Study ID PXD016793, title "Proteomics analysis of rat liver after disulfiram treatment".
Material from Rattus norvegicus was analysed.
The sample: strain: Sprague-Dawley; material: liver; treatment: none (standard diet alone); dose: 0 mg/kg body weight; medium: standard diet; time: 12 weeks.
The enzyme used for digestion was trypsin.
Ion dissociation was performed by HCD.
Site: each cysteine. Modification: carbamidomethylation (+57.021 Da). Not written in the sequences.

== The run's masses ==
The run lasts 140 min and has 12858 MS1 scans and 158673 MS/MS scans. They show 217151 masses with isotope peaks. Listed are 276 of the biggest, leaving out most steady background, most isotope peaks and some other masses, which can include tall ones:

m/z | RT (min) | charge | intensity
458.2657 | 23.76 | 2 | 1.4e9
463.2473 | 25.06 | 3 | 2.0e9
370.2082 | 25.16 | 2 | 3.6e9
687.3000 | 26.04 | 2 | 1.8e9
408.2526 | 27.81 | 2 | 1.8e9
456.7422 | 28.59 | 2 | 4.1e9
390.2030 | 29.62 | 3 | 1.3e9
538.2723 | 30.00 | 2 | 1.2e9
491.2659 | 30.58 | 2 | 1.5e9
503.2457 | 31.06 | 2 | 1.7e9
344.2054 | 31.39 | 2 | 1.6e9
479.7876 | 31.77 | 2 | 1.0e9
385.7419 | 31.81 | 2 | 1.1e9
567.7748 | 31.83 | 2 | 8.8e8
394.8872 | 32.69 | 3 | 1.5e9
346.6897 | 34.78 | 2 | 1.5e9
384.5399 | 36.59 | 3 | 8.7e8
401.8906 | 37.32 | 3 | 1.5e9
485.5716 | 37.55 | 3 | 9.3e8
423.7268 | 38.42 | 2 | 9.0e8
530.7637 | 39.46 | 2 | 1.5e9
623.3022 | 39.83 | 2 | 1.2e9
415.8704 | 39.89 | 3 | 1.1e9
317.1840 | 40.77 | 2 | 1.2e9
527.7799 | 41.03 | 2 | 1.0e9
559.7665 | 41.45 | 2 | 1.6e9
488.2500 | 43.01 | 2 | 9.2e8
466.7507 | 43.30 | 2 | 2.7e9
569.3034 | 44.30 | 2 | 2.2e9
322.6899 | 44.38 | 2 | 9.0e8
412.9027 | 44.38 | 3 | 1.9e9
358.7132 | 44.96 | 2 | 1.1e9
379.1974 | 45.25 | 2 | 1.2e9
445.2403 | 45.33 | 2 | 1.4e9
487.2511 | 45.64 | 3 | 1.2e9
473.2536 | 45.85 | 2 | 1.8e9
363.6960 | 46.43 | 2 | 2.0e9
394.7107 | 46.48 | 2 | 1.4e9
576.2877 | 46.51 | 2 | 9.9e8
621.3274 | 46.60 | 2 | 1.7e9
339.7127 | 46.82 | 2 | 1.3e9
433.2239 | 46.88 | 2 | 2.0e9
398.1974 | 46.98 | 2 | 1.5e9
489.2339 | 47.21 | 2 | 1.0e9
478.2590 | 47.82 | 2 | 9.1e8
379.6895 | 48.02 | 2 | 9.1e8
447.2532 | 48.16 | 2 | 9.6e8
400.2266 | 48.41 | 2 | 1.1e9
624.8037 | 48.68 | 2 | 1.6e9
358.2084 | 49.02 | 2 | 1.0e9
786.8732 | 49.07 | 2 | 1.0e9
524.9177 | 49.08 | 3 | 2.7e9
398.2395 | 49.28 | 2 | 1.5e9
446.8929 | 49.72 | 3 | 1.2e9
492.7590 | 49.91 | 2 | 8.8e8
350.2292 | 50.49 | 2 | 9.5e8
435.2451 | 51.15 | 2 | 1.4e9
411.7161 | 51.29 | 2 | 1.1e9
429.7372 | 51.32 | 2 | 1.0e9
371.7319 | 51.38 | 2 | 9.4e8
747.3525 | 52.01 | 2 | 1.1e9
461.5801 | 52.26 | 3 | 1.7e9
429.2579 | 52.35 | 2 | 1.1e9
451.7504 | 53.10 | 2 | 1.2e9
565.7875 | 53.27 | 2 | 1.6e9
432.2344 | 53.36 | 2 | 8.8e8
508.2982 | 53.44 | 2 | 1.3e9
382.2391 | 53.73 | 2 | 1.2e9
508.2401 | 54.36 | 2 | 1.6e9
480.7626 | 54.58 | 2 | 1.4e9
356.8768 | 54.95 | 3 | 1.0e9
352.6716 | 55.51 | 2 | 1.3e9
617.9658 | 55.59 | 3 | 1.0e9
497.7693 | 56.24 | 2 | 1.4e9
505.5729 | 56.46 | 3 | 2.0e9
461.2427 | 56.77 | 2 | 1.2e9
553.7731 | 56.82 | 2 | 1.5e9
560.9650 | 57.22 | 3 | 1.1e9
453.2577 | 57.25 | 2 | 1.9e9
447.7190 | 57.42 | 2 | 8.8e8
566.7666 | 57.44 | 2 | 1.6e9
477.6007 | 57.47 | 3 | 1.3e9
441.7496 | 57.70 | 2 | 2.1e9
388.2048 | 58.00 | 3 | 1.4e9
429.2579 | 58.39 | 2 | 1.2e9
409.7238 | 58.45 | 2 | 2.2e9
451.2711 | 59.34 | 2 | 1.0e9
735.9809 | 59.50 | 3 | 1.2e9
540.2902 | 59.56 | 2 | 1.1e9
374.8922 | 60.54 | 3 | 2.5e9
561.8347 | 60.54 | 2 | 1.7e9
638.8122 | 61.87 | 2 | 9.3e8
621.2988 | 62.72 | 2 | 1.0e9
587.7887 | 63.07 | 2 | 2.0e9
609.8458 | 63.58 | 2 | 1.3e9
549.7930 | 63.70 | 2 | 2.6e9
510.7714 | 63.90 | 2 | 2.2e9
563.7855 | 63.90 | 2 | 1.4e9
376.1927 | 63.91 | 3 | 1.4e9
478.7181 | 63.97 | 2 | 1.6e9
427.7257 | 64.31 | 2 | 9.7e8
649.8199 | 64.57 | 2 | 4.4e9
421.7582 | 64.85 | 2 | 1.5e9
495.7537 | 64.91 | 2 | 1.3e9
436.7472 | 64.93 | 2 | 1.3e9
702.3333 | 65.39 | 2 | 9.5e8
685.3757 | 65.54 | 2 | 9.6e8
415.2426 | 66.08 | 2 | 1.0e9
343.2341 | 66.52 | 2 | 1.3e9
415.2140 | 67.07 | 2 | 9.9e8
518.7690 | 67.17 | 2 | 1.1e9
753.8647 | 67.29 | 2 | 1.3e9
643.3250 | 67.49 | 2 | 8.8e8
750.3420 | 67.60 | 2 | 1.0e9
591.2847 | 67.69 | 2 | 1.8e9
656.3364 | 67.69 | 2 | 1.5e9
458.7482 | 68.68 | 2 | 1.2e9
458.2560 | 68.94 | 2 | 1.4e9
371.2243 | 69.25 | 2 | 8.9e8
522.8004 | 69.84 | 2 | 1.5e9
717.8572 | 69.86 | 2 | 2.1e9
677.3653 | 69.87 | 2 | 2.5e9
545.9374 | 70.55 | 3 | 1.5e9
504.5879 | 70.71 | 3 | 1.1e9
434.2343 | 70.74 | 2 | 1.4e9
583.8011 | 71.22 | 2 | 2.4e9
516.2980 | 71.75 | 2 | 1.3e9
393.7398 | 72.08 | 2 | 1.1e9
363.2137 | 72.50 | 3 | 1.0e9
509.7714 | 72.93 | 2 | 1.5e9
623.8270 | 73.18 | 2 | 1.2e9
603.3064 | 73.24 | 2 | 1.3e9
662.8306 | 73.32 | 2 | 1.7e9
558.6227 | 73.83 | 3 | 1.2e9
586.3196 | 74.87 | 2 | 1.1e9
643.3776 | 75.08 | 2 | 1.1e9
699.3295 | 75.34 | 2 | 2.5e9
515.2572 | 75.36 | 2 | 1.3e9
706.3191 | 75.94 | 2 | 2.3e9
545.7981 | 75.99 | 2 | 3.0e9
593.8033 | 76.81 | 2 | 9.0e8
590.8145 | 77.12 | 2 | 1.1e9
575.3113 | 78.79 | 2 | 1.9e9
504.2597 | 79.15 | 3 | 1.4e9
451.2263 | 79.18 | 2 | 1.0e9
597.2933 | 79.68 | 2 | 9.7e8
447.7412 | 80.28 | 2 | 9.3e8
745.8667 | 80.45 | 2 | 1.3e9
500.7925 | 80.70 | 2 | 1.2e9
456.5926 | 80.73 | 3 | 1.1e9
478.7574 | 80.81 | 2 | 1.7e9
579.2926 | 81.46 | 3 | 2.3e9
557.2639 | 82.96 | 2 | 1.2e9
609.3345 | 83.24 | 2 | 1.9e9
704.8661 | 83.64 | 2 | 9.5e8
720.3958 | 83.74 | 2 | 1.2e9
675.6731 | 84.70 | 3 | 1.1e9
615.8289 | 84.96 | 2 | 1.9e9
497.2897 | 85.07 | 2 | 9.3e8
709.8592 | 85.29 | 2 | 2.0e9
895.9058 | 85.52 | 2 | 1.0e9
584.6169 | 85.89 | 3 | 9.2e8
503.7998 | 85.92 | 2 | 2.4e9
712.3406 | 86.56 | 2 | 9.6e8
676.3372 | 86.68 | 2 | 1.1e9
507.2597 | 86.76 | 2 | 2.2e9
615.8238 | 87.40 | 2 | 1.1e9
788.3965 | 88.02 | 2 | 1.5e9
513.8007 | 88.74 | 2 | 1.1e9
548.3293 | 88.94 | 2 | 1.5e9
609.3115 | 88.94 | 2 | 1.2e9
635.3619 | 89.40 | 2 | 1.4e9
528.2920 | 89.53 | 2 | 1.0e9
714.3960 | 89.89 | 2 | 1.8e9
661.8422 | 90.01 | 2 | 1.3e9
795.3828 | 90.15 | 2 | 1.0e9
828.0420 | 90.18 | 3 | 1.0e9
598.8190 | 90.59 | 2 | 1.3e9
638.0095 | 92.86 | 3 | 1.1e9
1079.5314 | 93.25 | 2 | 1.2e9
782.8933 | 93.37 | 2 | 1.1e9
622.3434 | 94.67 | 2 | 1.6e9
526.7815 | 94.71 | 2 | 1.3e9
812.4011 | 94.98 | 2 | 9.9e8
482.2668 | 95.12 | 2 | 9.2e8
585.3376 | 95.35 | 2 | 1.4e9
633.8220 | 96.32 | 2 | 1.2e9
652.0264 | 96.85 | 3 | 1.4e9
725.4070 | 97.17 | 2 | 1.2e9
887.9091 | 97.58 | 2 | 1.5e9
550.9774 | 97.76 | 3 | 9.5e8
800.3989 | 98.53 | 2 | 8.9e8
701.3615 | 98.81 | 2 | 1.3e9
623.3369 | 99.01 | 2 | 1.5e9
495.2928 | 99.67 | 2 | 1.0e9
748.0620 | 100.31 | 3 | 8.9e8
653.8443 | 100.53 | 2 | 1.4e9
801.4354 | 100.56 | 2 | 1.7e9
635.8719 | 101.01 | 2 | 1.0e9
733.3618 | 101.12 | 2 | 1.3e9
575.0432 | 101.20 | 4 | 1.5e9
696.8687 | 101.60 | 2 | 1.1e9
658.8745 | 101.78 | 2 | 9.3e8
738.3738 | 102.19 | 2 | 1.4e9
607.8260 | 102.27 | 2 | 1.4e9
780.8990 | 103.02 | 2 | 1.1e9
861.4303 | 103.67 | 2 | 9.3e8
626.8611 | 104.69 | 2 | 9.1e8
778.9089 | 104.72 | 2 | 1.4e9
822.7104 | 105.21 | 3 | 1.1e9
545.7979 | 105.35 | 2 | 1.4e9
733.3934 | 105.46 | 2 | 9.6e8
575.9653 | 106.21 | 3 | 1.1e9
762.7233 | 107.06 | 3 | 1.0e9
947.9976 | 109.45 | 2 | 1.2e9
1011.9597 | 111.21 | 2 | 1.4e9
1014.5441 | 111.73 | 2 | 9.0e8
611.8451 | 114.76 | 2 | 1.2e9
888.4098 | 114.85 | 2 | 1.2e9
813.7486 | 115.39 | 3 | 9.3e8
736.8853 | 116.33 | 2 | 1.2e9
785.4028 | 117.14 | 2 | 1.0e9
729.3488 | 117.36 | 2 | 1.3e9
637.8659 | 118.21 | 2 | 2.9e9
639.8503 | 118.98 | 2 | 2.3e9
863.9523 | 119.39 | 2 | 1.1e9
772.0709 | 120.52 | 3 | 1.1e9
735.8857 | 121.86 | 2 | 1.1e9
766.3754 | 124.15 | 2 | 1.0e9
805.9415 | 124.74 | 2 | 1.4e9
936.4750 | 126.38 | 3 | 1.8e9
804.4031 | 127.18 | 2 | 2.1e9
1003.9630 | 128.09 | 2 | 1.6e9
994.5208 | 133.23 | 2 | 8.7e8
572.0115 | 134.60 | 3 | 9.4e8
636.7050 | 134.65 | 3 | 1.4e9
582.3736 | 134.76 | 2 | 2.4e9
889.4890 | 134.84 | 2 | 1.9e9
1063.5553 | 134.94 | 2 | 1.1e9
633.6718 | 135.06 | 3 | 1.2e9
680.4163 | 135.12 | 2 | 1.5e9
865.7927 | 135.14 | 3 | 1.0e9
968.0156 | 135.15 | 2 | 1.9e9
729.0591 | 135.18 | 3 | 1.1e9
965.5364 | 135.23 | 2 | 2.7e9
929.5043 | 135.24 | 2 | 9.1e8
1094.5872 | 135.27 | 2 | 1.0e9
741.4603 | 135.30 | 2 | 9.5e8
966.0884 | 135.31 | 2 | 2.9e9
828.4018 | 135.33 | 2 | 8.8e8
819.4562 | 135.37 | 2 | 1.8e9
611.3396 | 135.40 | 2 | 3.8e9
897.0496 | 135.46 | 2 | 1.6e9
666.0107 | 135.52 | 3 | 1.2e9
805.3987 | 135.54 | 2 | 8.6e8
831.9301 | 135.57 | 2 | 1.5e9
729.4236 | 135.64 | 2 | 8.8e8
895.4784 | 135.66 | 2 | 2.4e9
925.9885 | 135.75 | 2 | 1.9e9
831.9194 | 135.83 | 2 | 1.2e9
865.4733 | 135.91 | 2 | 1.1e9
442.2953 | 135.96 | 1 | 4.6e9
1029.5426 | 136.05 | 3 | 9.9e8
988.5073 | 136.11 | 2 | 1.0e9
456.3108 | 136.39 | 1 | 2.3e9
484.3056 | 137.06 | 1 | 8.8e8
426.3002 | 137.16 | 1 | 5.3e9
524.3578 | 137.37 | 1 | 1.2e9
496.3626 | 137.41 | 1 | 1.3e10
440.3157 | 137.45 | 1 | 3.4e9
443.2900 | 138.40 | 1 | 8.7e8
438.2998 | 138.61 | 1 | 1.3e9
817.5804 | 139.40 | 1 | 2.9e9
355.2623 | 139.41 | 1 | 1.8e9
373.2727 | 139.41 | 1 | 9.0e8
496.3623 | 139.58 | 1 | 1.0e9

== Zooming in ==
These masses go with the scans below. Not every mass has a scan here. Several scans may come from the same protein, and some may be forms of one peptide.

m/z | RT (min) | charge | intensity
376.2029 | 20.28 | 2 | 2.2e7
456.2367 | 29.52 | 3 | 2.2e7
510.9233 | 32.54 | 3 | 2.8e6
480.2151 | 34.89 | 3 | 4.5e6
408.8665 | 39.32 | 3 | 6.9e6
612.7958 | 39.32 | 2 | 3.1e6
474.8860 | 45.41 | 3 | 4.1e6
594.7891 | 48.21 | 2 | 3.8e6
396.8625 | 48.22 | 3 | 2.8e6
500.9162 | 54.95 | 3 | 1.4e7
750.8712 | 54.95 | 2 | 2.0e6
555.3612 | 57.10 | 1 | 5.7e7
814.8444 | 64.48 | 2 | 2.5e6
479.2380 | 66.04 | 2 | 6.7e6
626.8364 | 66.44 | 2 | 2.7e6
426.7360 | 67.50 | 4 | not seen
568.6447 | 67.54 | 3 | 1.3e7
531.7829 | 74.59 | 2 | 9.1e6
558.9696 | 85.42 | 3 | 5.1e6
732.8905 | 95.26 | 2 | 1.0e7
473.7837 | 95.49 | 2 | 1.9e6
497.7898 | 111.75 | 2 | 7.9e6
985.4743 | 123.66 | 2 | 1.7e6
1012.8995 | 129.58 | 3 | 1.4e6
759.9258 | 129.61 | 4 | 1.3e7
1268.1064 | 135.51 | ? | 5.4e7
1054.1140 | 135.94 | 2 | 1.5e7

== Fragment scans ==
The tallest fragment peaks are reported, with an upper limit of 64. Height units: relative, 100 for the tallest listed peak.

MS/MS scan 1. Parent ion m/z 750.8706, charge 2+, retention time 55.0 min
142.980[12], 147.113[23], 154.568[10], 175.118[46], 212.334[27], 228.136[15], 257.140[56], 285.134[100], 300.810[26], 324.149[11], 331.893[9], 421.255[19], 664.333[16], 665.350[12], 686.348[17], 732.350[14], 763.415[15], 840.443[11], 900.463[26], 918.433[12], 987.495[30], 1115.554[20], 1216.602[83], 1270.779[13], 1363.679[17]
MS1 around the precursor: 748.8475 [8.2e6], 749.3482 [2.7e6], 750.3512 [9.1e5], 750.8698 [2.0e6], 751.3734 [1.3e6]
Best candidate: HFTQSHVQDFVR - firm
Fragment ions:
- 175.118: y1
- 257.140: a2
- 285.134: b2
- 421.255: y3
- 664.333: y5
- 763.415: y6
- 900.463: y7
- 987.495: y8
- 1115.554: y9
- 1216.602: y10
- 1363.679: y11

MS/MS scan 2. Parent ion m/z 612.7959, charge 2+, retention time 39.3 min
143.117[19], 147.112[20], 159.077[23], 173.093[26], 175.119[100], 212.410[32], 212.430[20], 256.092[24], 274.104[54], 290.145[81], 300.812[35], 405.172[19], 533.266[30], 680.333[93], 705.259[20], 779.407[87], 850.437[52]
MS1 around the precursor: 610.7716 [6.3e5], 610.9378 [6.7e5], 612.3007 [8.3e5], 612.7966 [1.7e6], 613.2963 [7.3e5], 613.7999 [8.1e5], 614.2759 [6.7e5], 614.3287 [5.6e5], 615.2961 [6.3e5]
Best candidate: TGDTAVFKDDR - firm
Fragment ions:
- 159.077: b2
- 173.093: TA internal
- 175.119: y1
- 256.092: b3-18
- 274.104: b3
- 290.145: y2
- 405.172: y3
- 533.266: y4
- 680.333: y5
- 779.407: y6
- 850.437: y7

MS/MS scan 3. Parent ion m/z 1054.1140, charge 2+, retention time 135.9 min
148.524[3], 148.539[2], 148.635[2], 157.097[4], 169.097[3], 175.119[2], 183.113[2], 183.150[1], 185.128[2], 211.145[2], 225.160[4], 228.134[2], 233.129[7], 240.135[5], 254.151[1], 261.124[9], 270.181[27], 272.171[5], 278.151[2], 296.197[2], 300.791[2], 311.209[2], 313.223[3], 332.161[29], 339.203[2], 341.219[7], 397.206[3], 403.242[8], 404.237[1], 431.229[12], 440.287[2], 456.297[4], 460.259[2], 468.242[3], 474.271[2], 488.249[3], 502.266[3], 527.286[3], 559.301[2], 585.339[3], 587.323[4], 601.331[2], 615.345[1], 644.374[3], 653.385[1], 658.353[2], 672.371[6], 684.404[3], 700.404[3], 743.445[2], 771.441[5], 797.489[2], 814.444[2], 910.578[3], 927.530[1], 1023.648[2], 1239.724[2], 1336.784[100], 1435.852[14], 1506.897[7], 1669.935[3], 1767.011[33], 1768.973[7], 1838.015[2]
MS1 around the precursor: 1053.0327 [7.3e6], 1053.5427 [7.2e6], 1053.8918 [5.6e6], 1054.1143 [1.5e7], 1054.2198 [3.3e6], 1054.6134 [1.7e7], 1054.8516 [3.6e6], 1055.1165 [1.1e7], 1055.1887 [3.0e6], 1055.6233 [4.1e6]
Best candidate: GVLAPYAVPSELLLVEAIPR - firm
Fragment ions:
- 157.097: b2
- 169.097: AP internal
- 175.119: y1
- 183.150: IP-28 internal
- 185.128: LA internal
- 211.145: IP internal
- 233.129: PY-28 internal
- 261.124: PY internal
- 270.181: b3
- 272.171: y2
- 313.223: a4
- 332.161: APY internal
- 341.219: b4
- 431.229: PYAV internal
- 456.297: y4
- 585.339: y5
- 601.331: b6
- 644.374: a7
- 653.385: PSELLL internal
- 672.371: b7
- 684.404: y6
- 743.445: a8
- 771.441: b8
- 797.489: y7
- 910.578: y8
- 1023.648: y9
- 1239.724: y11
- 1336.784: y12
- 1435.852: y13
- 1506.897: y14
- 1669.935: y15
- 1767.011: y16

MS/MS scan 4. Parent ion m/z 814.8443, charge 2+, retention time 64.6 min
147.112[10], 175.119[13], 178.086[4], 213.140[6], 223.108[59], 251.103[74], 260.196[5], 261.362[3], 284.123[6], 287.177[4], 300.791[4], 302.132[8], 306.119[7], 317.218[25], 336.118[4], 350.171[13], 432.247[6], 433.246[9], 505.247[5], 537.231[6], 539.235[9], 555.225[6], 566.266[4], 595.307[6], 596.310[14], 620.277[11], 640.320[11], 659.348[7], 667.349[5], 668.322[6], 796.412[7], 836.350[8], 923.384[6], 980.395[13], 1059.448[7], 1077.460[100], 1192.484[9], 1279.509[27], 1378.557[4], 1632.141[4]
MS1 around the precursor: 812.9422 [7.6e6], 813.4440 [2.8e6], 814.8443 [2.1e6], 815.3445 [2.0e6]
Best candidate: SYVSDPGSSESGWDR - firm
Fragment ions:
- 175.119: y1
- 223.108: a2
- 251.103: b2
- 284.123: VSD-18 internal
- 302.132: VSD internal
- 350.171: b3
- 539.235: y10(2+)
- 620.277: y5
- 836.350: y7
- 923.384: y8
- 980.395: y9
- 1059.448: y10-18
- 1077.460: y10
- 1192.484: y11
- 1279.509: y12

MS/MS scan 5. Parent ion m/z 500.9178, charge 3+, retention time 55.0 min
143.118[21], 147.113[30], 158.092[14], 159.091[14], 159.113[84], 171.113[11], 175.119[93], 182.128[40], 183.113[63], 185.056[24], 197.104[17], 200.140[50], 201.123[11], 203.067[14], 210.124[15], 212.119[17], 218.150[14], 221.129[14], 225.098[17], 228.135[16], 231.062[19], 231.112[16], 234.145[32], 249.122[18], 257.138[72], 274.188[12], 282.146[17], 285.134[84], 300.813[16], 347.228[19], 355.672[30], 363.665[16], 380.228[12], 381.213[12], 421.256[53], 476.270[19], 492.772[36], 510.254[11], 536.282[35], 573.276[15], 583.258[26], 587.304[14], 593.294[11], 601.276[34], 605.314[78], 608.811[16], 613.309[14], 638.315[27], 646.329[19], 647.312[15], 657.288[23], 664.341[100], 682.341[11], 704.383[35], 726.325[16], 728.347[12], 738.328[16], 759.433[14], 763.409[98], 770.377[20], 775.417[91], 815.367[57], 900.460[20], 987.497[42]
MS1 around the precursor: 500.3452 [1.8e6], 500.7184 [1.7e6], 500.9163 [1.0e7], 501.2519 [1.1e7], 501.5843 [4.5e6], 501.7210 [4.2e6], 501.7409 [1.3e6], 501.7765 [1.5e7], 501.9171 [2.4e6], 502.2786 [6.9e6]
Same neutral mass as scan 1, in a different charge state and at about the same time. Recurring here: scan 1's b2, y1, y3, y5, y6, y7 and y8.
Best candidate: HFTQSHVQDFVR - firm
Fragment ions:
- 158.092: y1-17
- 175.119: y1
- 257.138: a2
- 274.188: y2
- 285.134: b2
- 421.256: y3
- 536.282: y4
- 573.276: a5
- 583.258: b5-18
- 601.276: b5
- 608.811: y10(2+)
- 646.329: y5-18
- 647.312: y5-17
- 664.341: y5
- 682.341: y11(2+)
- 738.328: b6
- 763.409: y6
- 900.460: y7
- 987.497: y8
Likely also present: QVAVEELSK/2 at m/z 501.78, with y1 147.113, b2 228.135, y2 234.145, y3 347.228, y4 476.270, y5 605.314, y6 704.383, y7 775.417

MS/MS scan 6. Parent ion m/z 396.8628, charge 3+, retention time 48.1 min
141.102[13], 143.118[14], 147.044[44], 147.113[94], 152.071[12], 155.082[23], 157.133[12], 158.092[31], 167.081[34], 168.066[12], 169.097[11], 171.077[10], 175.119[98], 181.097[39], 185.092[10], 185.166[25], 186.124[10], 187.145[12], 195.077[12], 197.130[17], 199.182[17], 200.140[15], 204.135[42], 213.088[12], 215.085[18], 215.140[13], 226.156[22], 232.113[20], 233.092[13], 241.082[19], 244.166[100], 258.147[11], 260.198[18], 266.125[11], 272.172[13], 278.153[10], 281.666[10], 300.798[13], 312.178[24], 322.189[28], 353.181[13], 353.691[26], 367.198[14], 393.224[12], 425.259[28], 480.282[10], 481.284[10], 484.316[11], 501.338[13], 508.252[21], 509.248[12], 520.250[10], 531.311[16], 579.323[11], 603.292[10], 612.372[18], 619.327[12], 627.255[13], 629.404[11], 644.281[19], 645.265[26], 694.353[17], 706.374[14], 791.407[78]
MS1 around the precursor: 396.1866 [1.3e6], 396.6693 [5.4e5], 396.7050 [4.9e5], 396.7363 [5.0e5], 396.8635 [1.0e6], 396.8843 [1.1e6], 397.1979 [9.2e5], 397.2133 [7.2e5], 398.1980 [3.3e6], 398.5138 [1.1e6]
Best candidate: [-17.0265]-QEEISGHLHR - firm
Fragment ions:
- 158.092: y1-17
- 175.119: y1
- 213.088: a2
- 241.082: b2
- 281.666: y4(2+)
- 312.178: y2
- 353.691: y6(2+)
- 425.259: y3
- 706.374: y6

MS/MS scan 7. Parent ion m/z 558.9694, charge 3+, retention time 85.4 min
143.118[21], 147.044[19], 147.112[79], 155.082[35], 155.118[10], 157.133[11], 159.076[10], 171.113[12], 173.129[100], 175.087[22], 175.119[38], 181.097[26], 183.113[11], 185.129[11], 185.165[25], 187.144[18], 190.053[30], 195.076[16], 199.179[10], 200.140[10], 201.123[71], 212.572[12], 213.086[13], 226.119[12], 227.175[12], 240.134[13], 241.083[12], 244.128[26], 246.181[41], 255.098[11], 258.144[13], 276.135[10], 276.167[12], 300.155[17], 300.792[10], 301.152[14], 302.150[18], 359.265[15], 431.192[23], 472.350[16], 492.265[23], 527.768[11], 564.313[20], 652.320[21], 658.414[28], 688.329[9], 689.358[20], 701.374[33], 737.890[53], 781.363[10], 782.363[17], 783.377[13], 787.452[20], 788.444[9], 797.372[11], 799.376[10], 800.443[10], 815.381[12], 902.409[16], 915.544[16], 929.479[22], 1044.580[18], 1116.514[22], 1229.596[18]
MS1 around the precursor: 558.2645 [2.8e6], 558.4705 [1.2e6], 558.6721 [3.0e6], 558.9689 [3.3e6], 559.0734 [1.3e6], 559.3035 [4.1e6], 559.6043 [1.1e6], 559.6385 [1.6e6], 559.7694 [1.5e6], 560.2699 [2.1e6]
Best candidate: VTPGFEEKEGELLVK - firm
Fragment ions:
- 147.112: y1
- 173.129: a2
- 183.113: b2-18
- 201.123: b2
- 246.181: y2
- 300.155: GEL internal
- 302.150: PGF internal
- 359.265: y3
- 431.192: PGFE internal
- 472.350: y4
- 492.265: y13(3+)
- 658.414: y6
- 688.329: PGFEEK internal
- 689.358: y12(2+)
- 737.890: y13(2+)
- 787.452: y7
- 915.544: y8
- 1044.580: y9

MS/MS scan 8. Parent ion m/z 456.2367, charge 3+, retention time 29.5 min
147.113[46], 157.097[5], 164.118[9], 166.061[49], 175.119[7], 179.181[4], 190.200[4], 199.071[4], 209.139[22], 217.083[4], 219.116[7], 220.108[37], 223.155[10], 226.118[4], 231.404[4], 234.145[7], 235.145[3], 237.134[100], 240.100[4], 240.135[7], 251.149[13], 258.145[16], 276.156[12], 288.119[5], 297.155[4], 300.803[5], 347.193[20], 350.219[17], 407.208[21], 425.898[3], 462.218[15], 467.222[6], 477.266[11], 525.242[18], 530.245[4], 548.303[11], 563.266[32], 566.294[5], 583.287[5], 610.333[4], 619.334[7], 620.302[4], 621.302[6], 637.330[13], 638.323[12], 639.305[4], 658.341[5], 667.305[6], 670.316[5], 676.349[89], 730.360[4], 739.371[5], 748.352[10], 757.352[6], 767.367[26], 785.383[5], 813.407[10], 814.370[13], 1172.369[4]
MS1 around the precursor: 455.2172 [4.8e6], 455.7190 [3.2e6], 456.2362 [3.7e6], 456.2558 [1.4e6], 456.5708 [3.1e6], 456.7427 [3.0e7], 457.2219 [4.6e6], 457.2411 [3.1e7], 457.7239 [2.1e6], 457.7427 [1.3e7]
Best candidate: KFQSEQAAGSVSK - fair
Fragment ions:
- 147.113: y1
- 234.145: y2
- 477.266: y5
- 548.303: y6
- 619.334: y7
- 620.302: b5
Likely also present: VHLTDAEK/2 at m/z 456.74, with b2 237.134, y2 276.156, y3 347.193, b3 350.219, y4 462.218, y5 563.266, b5 566.294, b6 637.330, y6 676.349, y7 813.407

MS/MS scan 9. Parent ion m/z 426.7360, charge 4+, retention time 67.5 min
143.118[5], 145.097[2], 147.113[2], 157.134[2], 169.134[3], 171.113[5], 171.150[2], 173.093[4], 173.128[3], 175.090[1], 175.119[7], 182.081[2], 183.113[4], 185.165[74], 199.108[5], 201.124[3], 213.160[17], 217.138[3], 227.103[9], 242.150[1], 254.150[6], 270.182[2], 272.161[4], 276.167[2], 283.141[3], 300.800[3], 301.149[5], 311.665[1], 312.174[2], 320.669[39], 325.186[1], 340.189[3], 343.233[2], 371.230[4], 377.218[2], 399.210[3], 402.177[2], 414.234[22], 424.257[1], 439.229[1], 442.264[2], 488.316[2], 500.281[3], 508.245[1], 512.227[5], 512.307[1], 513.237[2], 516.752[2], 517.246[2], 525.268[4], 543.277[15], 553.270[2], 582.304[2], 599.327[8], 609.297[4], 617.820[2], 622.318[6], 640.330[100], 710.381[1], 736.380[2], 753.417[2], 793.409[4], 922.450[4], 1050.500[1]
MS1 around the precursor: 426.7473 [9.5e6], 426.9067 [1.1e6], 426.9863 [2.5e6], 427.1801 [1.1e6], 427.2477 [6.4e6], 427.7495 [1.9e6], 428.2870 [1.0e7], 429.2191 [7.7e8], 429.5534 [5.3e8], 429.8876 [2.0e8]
Best candidate: VTAVVALQEGHSLSHR - firm
Fragment ions:
- 173.128: a2
- 175.119: y1
- 183.113: b2-18
- 201.124: b2
- 254.150: b3-18
- 272.161: b3
- 343.233: a4
- 371.230: b4
- 399.210: y3
- 516.752: y9-18(2+)
- 517.246: y9-17(2+)
- 582.304: y10(2+)
- 599.327: y5
- 617.820: y11(2+)
- 736.380: y6
- 793.409: y7
- 922.450: y8
- 1050.500: y9

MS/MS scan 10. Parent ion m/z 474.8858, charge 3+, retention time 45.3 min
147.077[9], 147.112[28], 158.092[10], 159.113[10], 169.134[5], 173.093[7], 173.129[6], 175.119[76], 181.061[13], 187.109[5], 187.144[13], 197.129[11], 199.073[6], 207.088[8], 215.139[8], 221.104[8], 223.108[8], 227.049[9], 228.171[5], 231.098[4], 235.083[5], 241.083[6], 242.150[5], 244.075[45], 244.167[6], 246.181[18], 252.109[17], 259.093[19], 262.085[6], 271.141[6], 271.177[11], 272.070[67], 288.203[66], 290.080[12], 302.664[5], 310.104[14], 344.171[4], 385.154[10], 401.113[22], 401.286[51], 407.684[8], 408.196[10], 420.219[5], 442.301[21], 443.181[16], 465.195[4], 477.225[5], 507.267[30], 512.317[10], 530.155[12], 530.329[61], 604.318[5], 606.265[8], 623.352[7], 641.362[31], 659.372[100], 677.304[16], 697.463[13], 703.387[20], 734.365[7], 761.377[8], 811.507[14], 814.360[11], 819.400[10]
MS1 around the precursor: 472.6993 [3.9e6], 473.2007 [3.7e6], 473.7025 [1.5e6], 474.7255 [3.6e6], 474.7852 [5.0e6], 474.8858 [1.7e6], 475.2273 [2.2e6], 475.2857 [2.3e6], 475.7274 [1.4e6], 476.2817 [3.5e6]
Best candidate: GSSYTIHAEGNMR - good
Fragment ions:
- 158.092: y1-17
- 175.119: y1
- 407.684: y7(2+)
- 477.225: y4
- 606.265: y5
- 677.304: y6
- 814.360: y7
Likely also present: HNGVVPVVK/2 at m/z 474.78, with y1 147.112, y2 246.181, b2 252.109, b4 408.196, y4 442.301, b5 507.267, b6 604.318, y7 697.463, b7 703.387, y8 811.507

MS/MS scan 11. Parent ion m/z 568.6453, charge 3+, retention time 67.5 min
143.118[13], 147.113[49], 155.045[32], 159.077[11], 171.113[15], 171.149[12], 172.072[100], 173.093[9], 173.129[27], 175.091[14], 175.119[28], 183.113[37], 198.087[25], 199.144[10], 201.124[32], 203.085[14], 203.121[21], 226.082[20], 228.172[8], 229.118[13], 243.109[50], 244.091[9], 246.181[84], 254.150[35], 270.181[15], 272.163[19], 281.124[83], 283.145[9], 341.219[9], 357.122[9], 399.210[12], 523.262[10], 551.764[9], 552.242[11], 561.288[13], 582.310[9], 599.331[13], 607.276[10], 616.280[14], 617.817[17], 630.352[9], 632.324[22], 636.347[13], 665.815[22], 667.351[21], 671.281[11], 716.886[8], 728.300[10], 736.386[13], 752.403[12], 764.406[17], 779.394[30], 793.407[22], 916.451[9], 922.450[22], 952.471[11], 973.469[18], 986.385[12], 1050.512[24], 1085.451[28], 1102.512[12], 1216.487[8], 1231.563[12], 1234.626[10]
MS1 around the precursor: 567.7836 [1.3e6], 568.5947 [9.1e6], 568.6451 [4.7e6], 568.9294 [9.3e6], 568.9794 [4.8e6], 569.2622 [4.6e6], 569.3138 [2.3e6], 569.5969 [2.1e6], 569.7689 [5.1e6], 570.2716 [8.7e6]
Same neutral mass as scan 9, in a different charge state and at about the same time. Shared peaks include scan 9's y1, y3, y5, y6, y7, y8, y9 and y11(2+).
Best candidate: VTAVVALQEGHSLSHR - firm
Fragment ions:
- 173.129: a2
- 175.119: y1
- 183.113: b2-18
- 201.124: b2
- 254.150: b3-18
- 270.181: AVV internal
- 272.163: b3
- 341.219: AVVA internal
- 399.210: y3
- 599.331: y5
- 617.817: y11(2+)
- 667.351: y12(2+)
- 716.886: y13(2+)
- 736.386: y6
- 752.403: y14(2+)
- 793.407: y7
- 922.450: y8
- 1050.512: y9
- 1234.626: y11
Likely also present: GNAMVEEGHFAAEDVK/3 at m/z 568.60, with y1 147.113, b2 172.072, b3 243.109, y2 246.181, y5 561.288, y6 632.324, y7 779.394, y8 916.451, y9 973.469, y10 1102.512, y11 1231.563

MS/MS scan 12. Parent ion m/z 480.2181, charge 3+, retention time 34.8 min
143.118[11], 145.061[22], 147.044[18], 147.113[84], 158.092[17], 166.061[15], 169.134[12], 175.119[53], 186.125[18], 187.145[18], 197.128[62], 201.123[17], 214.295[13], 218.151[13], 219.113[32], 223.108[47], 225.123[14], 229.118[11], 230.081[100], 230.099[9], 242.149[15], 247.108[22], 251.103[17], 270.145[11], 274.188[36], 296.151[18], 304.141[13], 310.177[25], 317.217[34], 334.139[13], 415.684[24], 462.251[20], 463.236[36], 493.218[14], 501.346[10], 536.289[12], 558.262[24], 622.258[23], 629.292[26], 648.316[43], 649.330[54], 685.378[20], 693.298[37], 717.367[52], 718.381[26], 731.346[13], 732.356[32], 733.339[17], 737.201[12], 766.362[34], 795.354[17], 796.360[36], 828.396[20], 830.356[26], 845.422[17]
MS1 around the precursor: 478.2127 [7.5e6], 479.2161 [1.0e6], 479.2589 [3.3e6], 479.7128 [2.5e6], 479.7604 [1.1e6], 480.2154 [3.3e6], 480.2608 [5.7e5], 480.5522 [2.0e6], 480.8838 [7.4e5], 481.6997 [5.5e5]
Compared with scan 10, this peptide measures about 16.00 Da heavier. Recurring here: that scan's y1. Shifted by that mass, divided by the ion's charge: scan 10's y4 to 493.218, y5 to 622.258, y6 to 693.298, y7 to 830.356, y7(2+) to 415.684.
Best candidate: GSSYTIHAEGNM[+15.9949]R - firm
Fragment ions:
- 145.061: b2
- 158.092: y1-17
- 175.119: y1
- 247.108: y4(2+)
- 304.141: y2-18
- 415.684: y7(2+)
- 493.218: y4
- 558.262: y5-64
- 622.258: y5
- 693.298: y6
- 766.362: y7-64
- 830.356: y7

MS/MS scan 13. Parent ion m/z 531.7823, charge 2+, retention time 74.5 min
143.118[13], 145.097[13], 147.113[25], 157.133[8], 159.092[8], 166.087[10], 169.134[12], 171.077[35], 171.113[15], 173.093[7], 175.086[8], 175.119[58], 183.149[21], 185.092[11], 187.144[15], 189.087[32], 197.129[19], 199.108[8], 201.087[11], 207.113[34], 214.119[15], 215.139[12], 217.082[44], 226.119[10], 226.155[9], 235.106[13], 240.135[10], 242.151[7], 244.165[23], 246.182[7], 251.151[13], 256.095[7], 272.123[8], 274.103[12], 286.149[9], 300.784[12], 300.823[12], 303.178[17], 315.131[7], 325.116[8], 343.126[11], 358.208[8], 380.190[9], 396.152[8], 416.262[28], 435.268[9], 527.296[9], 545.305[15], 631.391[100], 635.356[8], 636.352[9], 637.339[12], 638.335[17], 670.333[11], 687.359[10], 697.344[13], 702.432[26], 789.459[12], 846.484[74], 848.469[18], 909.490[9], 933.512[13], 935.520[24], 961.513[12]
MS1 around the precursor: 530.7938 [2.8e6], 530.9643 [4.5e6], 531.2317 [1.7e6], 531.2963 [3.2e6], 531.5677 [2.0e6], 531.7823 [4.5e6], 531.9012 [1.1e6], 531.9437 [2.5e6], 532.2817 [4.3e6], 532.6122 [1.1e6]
Best candidate: TDGSAPVFIR - firm
Fragment ions:
- 175.119: y1
- 189.087: a2
- 217.082: b2
- 256.095: b3-18
- 274.103: b3
- 343.126: b4-18
- 435.268: y3
- 631.391: y5
- 702.432: y6
- 789.459: y7
- 846.484: y8
- 961.513: y9

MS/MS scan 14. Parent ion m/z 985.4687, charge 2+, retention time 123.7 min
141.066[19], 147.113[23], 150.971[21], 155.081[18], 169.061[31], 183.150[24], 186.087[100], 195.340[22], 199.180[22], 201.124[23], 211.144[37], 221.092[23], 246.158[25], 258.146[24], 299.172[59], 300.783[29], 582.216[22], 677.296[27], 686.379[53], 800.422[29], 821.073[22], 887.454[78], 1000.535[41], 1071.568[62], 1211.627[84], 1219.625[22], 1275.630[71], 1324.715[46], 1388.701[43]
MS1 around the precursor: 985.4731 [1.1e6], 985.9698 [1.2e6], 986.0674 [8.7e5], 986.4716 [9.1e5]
Best candidate: YGMTEIGM[+15.9949]ALSNPLTEAR - firm
Fragment ions:
- 183.150: PL-28 internal
- 201.124: LS internal
- 211.144: PL internal
- 221.092: b2
- 246.158: y2
- 582.216: b5
- 677.296: b6-18
- 686.379: y6
- 800.422: y7
- 887.454: y8
- 1000.535: y9
- 1071.568: y10
- 1211.627: y12-64
- 1275.630: y12
- 1324.715: y13-64
- 1388.701: y13

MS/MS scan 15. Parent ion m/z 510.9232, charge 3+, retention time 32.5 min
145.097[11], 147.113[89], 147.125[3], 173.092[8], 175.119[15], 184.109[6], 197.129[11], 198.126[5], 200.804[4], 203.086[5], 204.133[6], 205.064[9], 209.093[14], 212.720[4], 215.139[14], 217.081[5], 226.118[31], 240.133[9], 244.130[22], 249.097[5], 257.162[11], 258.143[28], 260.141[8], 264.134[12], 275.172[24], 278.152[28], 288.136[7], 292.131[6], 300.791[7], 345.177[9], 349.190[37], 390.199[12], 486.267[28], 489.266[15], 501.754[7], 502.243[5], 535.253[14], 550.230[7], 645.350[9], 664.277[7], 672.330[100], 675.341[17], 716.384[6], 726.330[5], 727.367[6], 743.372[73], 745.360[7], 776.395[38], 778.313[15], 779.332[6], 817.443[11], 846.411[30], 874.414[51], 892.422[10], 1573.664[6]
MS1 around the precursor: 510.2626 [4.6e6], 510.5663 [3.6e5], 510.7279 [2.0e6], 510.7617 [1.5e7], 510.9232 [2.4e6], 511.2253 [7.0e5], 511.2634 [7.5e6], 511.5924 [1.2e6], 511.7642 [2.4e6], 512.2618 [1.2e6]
Best candidate: no peptide assigned

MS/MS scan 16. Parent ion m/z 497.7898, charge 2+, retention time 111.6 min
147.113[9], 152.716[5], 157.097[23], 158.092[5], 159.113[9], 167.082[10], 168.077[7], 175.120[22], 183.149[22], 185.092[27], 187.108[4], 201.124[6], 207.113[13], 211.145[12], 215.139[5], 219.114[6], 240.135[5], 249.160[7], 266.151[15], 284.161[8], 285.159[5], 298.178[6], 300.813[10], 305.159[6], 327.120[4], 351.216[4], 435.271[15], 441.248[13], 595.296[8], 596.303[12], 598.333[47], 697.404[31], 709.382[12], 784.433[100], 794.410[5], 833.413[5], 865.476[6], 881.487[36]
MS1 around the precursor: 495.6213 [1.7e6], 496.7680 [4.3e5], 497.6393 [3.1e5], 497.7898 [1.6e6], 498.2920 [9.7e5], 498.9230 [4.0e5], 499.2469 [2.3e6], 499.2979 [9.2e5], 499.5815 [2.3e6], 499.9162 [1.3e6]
Best candidate: LPSVYLFR - firm
Fragment ions:
- 157.097: PS-28 internal
- 158.092: y1-17
- 159.113: SV-28 internal
- 167.082: PS-18 internal
- 175.120: y1
- 183.149: a2
- 185.092: PS internal
- 187.108: SV internal
- 211.145: b2
- 266.151: PSV-18 internal
- 284.161: PSV internal
- 298.178: b3
- 305.159: y2-17
- 435.271: y3
- 441.248: y7(2+)
- 598.333: y4
- 697.404: y5
- 784.433: y6
- 881.487: y7

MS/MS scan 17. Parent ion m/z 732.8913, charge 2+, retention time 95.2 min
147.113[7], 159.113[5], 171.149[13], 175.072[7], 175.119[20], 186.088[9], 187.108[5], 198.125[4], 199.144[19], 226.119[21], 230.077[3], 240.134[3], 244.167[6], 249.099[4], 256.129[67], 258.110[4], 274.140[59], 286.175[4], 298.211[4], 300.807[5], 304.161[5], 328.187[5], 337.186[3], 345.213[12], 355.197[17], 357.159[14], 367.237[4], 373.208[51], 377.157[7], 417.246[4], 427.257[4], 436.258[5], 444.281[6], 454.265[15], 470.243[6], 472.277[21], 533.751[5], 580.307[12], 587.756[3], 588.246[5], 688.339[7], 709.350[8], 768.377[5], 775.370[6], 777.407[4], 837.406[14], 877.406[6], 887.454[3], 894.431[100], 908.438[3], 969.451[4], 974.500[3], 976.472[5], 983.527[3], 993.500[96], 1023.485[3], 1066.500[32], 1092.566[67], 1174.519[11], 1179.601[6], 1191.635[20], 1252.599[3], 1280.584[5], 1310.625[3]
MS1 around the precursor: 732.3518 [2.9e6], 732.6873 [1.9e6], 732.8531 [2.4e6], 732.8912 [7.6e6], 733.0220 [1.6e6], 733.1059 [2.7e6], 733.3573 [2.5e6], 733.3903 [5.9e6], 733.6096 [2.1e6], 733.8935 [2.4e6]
Best candidate: SSVVVVGQEYLER - firm
Fragment ions:
- 159.113: SV-28 internal
- 171.149: VV-28 internal
- 175.072: b2
- 175.119: y1
- 186.088: GQ internal
- 187.108: SV internal
- 199.144: VV internal
- 256.129: b3-18
- 258.110: QE internal
- 274.140: b3
- 286.175: SVV internal
- 298.211: VVV internal
- 304.161: y2
- 345.213: a4
- 355.197: b4-18
- 373.208: b4
- 417.246: y3
- 444.281: a5
- 454.265: b5-18
- 472.277: b5
- 580.307: y4
- 709.350: y5
- 837.406: y6
- 877.406: y7-17
- 894.431: y7
- 976.472: y8-17
- 993.500: y8
- 1092.566: y9
- 1191.635: y10
Likely also present: DNSDRPPLQEGALPQMLPGHSGPSGTNR/4 at m/z 732.86, with b2 230.077, y7 688.339, y8 775.370, y10 969.451, b9 1023.485, y11 1066.500, b12 1280.584, y13 1310.625

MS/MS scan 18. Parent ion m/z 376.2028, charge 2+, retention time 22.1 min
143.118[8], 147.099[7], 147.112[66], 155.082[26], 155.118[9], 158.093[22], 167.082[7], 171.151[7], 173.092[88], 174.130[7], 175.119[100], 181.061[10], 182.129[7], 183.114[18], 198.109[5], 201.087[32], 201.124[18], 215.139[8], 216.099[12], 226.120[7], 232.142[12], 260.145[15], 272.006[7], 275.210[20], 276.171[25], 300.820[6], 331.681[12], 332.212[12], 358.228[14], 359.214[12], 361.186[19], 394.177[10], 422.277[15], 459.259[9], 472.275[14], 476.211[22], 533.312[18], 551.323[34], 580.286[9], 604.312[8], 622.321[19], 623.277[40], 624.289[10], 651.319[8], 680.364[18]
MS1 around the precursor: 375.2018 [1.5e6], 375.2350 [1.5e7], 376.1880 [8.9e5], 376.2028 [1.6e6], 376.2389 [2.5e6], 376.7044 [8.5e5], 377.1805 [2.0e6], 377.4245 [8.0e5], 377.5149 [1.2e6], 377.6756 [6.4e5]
Best candidate: unidentified

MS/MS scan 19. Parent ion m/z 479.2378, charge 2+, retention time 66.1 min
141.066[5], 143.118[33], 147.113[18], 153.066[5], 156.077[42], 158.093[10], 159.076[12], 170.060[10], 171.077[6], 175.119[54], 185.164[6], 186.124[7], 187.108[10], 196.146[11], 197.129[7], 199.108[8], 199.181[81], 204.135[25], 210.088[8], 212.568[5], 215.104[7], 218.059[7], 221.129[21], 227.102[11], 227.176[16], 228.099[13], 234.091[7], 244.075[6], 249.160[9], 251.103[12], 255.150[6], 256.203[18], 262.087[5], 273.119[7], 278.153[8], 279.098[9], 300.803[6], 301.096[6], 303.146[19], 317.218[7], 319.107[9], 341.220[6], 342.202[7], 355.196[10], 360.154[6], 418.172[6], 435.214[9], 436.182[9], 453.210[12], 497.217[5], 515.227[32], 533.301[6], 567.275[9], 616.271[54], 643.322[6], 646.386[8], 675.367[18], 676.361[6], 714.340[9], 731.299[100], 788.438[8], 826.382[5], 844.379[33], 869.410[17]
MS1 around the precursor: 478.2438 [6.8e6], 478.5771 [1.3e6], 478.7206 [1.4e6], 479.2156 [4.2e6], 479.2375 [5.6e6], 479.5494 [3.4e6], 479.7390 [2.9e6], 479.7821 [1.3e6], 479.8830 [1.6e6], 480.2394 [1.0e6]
Best candidate: LLDYYDR - firm
Fragment ions:
- 158.093: y1-17
- 175.119: y1
- 199.181: a2
- 227.176: b2
- 251.103: DY-28 internal
- 273.119: y2-17
- 279.098: DY internal
- 342.202: b3
- 436.182: y3-17
- 453.210: y3
- 616.271: y4
- 731.299: y5
- 844.379: y6

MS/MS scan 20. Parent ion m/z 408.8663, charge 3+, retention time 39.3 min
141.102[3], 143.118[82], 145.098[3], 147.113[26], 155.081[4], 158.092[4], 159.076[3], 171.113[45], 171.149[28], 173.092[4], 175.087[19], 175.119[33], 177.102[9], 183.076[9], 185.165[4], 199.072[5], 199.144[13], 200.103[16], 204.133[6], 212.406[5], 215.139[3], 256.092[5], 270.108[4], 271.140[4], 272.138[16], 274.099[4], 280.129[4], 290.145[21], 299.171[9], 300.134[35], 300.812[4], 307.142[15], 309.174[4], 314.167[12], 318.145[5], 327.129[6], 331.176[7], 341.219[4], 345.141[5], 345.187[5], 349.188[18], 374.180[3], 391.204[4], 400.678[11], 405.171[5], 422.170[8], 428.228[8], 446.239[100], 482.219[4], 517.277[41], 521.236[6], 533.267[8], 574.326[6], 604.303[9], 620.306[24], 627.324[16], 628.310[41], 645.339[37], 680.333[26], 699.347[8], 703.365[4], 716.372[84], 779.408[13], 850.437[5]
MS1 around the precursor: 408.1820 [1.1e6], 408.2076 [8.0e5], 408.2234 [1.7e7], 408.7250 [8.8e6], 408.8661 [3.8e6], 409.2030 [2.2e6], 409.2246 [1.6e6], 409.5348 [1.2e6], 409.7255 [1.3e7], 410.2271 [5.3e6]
Same neutral mass as scan 2, at another charge and at about the same time. The peaks in common include scan 2's b3, y1, y2, y3, y4, y5, y6 and y7.
Best candidate: TGDTAVFKDDR - good
Fragment ions:
- 158.092: y1-17
- 159.076: b2
- 175.119: y1
- 256.092: b3-18
- 274.099: b3
- 290.145: y2
- 405.171: y3
- 533.267: y4
- 680.333: y5
- 779.408: y6
- 850.437: y7

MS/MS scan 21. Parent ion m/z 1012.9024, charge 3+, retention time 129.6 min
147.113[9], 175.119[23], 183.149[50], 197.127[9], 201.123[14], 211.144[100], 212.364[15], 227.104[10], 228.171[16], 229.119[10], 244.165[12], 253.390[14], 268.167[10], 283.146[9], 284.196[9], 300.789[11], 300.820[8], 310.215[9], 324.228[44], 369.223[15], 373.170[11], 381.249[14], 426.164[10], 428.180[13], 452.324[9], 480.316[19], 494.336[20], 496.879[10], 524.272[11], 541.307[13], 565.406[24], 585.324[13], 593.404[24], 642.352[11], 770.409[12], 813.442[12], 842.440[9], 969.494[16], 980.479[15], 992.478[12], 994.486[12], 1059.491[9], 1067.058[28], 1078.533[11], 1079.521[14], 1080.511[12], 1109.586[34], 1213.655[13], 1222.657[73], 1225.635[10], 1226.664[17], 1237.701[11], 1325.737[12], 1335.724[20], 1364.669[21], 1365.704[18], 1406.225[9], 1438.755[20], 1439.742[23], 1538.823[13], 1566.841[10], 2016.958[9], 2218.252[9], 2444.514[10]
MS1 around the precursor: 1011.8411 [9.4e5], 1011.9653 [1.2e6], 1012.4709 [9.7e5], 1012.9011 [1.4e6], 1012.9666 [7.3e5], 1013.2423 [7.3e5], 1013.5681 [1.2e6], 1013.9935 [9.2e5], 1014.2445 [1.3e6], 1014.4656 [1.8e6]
Best candidate: LGVPLLPLTPAVYHGAAEKPIEQPIQER - good
Fragment ions:
- 175.119: y1
- 268.167: PAV internal
- 324.228: PLL internal
- 452.324: a5
- 480.316: b5
- 565.406: a6
- 593.404: b6
- 642.352: y5
- 770.409: y6
- 1067.058: y19(2+)
- 1109.586: y9
- 1213.655: y22-18(2+)
- 1222.657: y22(2+)
- 1237.701: y10
- 1335.724: y24(2+)

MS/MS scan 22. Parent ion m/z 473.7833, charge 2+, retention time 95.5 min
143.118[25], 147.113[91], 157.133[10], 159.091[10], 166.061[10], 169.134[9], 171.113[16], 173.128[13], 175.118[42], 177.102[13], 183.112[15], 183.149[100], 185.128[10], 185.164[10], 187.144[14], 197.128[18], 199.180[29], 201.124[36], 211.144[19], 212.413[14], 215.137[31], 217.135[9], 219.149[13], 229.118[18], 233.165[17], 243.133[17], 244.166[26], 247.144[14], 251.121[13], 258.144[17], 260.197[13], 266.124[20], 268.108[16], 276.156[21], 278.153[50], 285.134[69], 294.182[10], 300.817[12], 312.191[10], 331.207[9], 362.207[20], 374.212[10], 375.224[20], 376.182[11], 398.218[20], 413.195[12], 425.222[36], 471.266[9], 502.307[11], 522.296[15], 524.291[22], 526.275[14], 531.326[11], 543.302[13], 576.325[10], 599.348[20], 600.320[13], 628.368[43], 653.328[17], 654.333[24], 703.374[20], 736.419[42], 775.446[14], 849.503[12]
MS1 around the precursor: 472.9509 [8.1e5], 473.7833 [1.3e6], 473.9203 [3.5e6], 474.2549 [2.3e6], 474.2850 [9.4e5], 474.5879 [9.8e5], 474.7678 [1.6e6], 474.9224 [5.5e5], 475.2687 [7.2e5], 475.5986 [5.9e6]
Best candidate: no reliable match

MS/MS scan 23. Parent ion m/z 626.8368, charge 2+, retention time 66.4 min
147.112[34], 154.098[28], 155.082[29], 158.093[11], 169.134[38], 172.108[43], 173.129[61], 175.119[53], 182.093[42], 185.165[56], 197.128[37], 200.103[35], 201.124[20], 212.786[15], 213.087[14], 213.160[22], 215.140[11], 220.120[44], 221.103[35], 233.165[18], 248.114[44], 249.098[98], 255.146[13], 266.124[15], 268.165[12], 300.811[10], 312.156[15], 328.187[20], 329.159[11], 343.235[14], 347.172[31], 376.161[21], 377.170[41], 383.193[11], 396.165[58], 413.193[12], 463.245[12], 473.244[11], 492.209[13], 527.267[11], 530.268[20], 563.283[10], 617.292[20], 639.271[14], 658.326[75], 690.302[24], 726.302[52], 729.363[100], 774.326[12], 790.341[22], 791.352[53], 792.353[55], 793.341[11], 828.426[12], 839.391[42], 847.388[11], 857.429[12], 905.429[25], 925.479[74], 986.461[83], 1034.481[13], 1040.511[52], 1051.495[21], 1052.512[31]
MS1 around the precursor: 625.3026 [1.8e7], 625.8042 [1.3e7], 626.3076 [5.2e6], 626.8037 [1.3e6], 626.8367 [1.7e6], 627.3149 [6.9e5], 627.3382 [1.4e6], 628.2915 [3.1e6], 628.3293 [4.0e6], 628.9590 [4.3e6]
Best candidate: LVDPVAGAGGPGSR - firm
Fragment ions:
- 158.093: y1-17
- 175.119: y1
- 185.165: a2
- 200.103: AGA internal
- 213.160: b2
- 268.165: PVA internal
- 312.156: VDP internal
- 328.187: b3
- 383.193: DPVA internal
- 463.245: y11(2+)
- 473.244: y5
- 530.268: y6
- 658.326: y8
- 729.363: y9
- 828.426: y10
- 925.479: y11
- 1040.511: y12

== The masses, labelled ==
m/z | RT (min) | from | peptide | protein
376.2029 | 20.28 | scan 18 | no label | -
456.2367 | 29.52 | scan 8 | KFQSEQAAGSVSK (uncertain) | Fis1, if the peptide is right
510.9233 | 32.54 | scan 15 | no label | -
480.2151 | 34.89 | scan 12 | GSSYTIHAEGNM[+15.9949]R | Acsf3
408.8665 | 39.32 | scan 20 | TGDTAVFKDDR | Acsf3
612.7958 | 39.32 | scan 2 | TGDTAVFKDDR | Acsf3
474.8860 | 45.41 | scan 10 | GSSYTIHAEGNMR | Acsf3
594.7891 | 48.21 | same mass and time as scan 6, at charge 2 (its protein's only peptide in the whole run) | [-17.0265]-QEEISGHLHR | Mthfr (rests on one peptide)
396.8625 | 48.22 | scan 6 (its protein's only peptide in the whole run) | [-17.0265]-QEEISGHLHR | Mthfr (rests on one peptide)
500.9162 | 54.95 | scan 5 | HFTQSHVQDFVR | Acsf3
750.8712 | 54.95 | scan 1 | HFTQSHVQDFVR | Acsf3
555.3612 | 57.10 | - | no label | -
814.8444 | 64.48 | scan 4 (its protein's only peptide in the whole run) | SYVSDPGSSESGWDR | Timmdc1 (rests on one peptide)
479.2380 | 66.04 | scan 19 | LLDYYDR | Acsf3
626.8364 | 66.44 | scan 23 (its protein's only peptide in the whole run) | LVDPVAGAGGPGSR | Cd2bp2 (rests on one peptide)
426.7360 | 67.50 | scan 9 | VTAVVALQEGHSLSHR | Acsf3
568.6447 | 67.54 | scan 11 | VTAVVALQEGHSLSHR | Acsf3
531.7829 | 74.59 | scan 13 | TDGSAPVFIR | Acsf3
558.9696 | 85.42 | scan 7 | VTPGFEEKEGELLVK | Acsf3
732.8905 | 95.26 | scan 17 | SSVVVVGQEYLER | Acsf3
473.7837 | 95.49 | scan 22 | no label | -
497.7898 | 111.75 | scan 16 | LPSVYLFR | Ugt1a6a
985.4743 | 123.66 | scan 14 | YGMTEIGM[+15.9949]ALSNPLTEAR | Acsf3
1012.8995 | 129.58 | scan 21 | LGVPLLPLTPAVYHGAAEKPIEQPIQER | Acsf3
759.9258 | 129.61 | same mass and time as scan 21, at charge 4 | LGVPLLPLTPAVYHGAAEKPIEQPIQER | Acsf3
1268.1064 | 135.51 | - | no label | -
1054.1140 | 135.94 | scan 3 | GVLAPYAVPSELLLVEAIPR | Acsf3

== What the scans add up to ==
- Scans 1, 2, 3, 5, 7, 9, 10, 11, 12, 13, 14, 17, 19, 20 and 21: 11 peptides of Acyl-CoA synthetase family member 3 (Acsf3, D3ZUX7). These scans cover residues 123-132, 226-238, 246-273, 383-401, 438-455, 479-491, 495-509, 536-546, 597-612 and 620-639 of its 666 residues.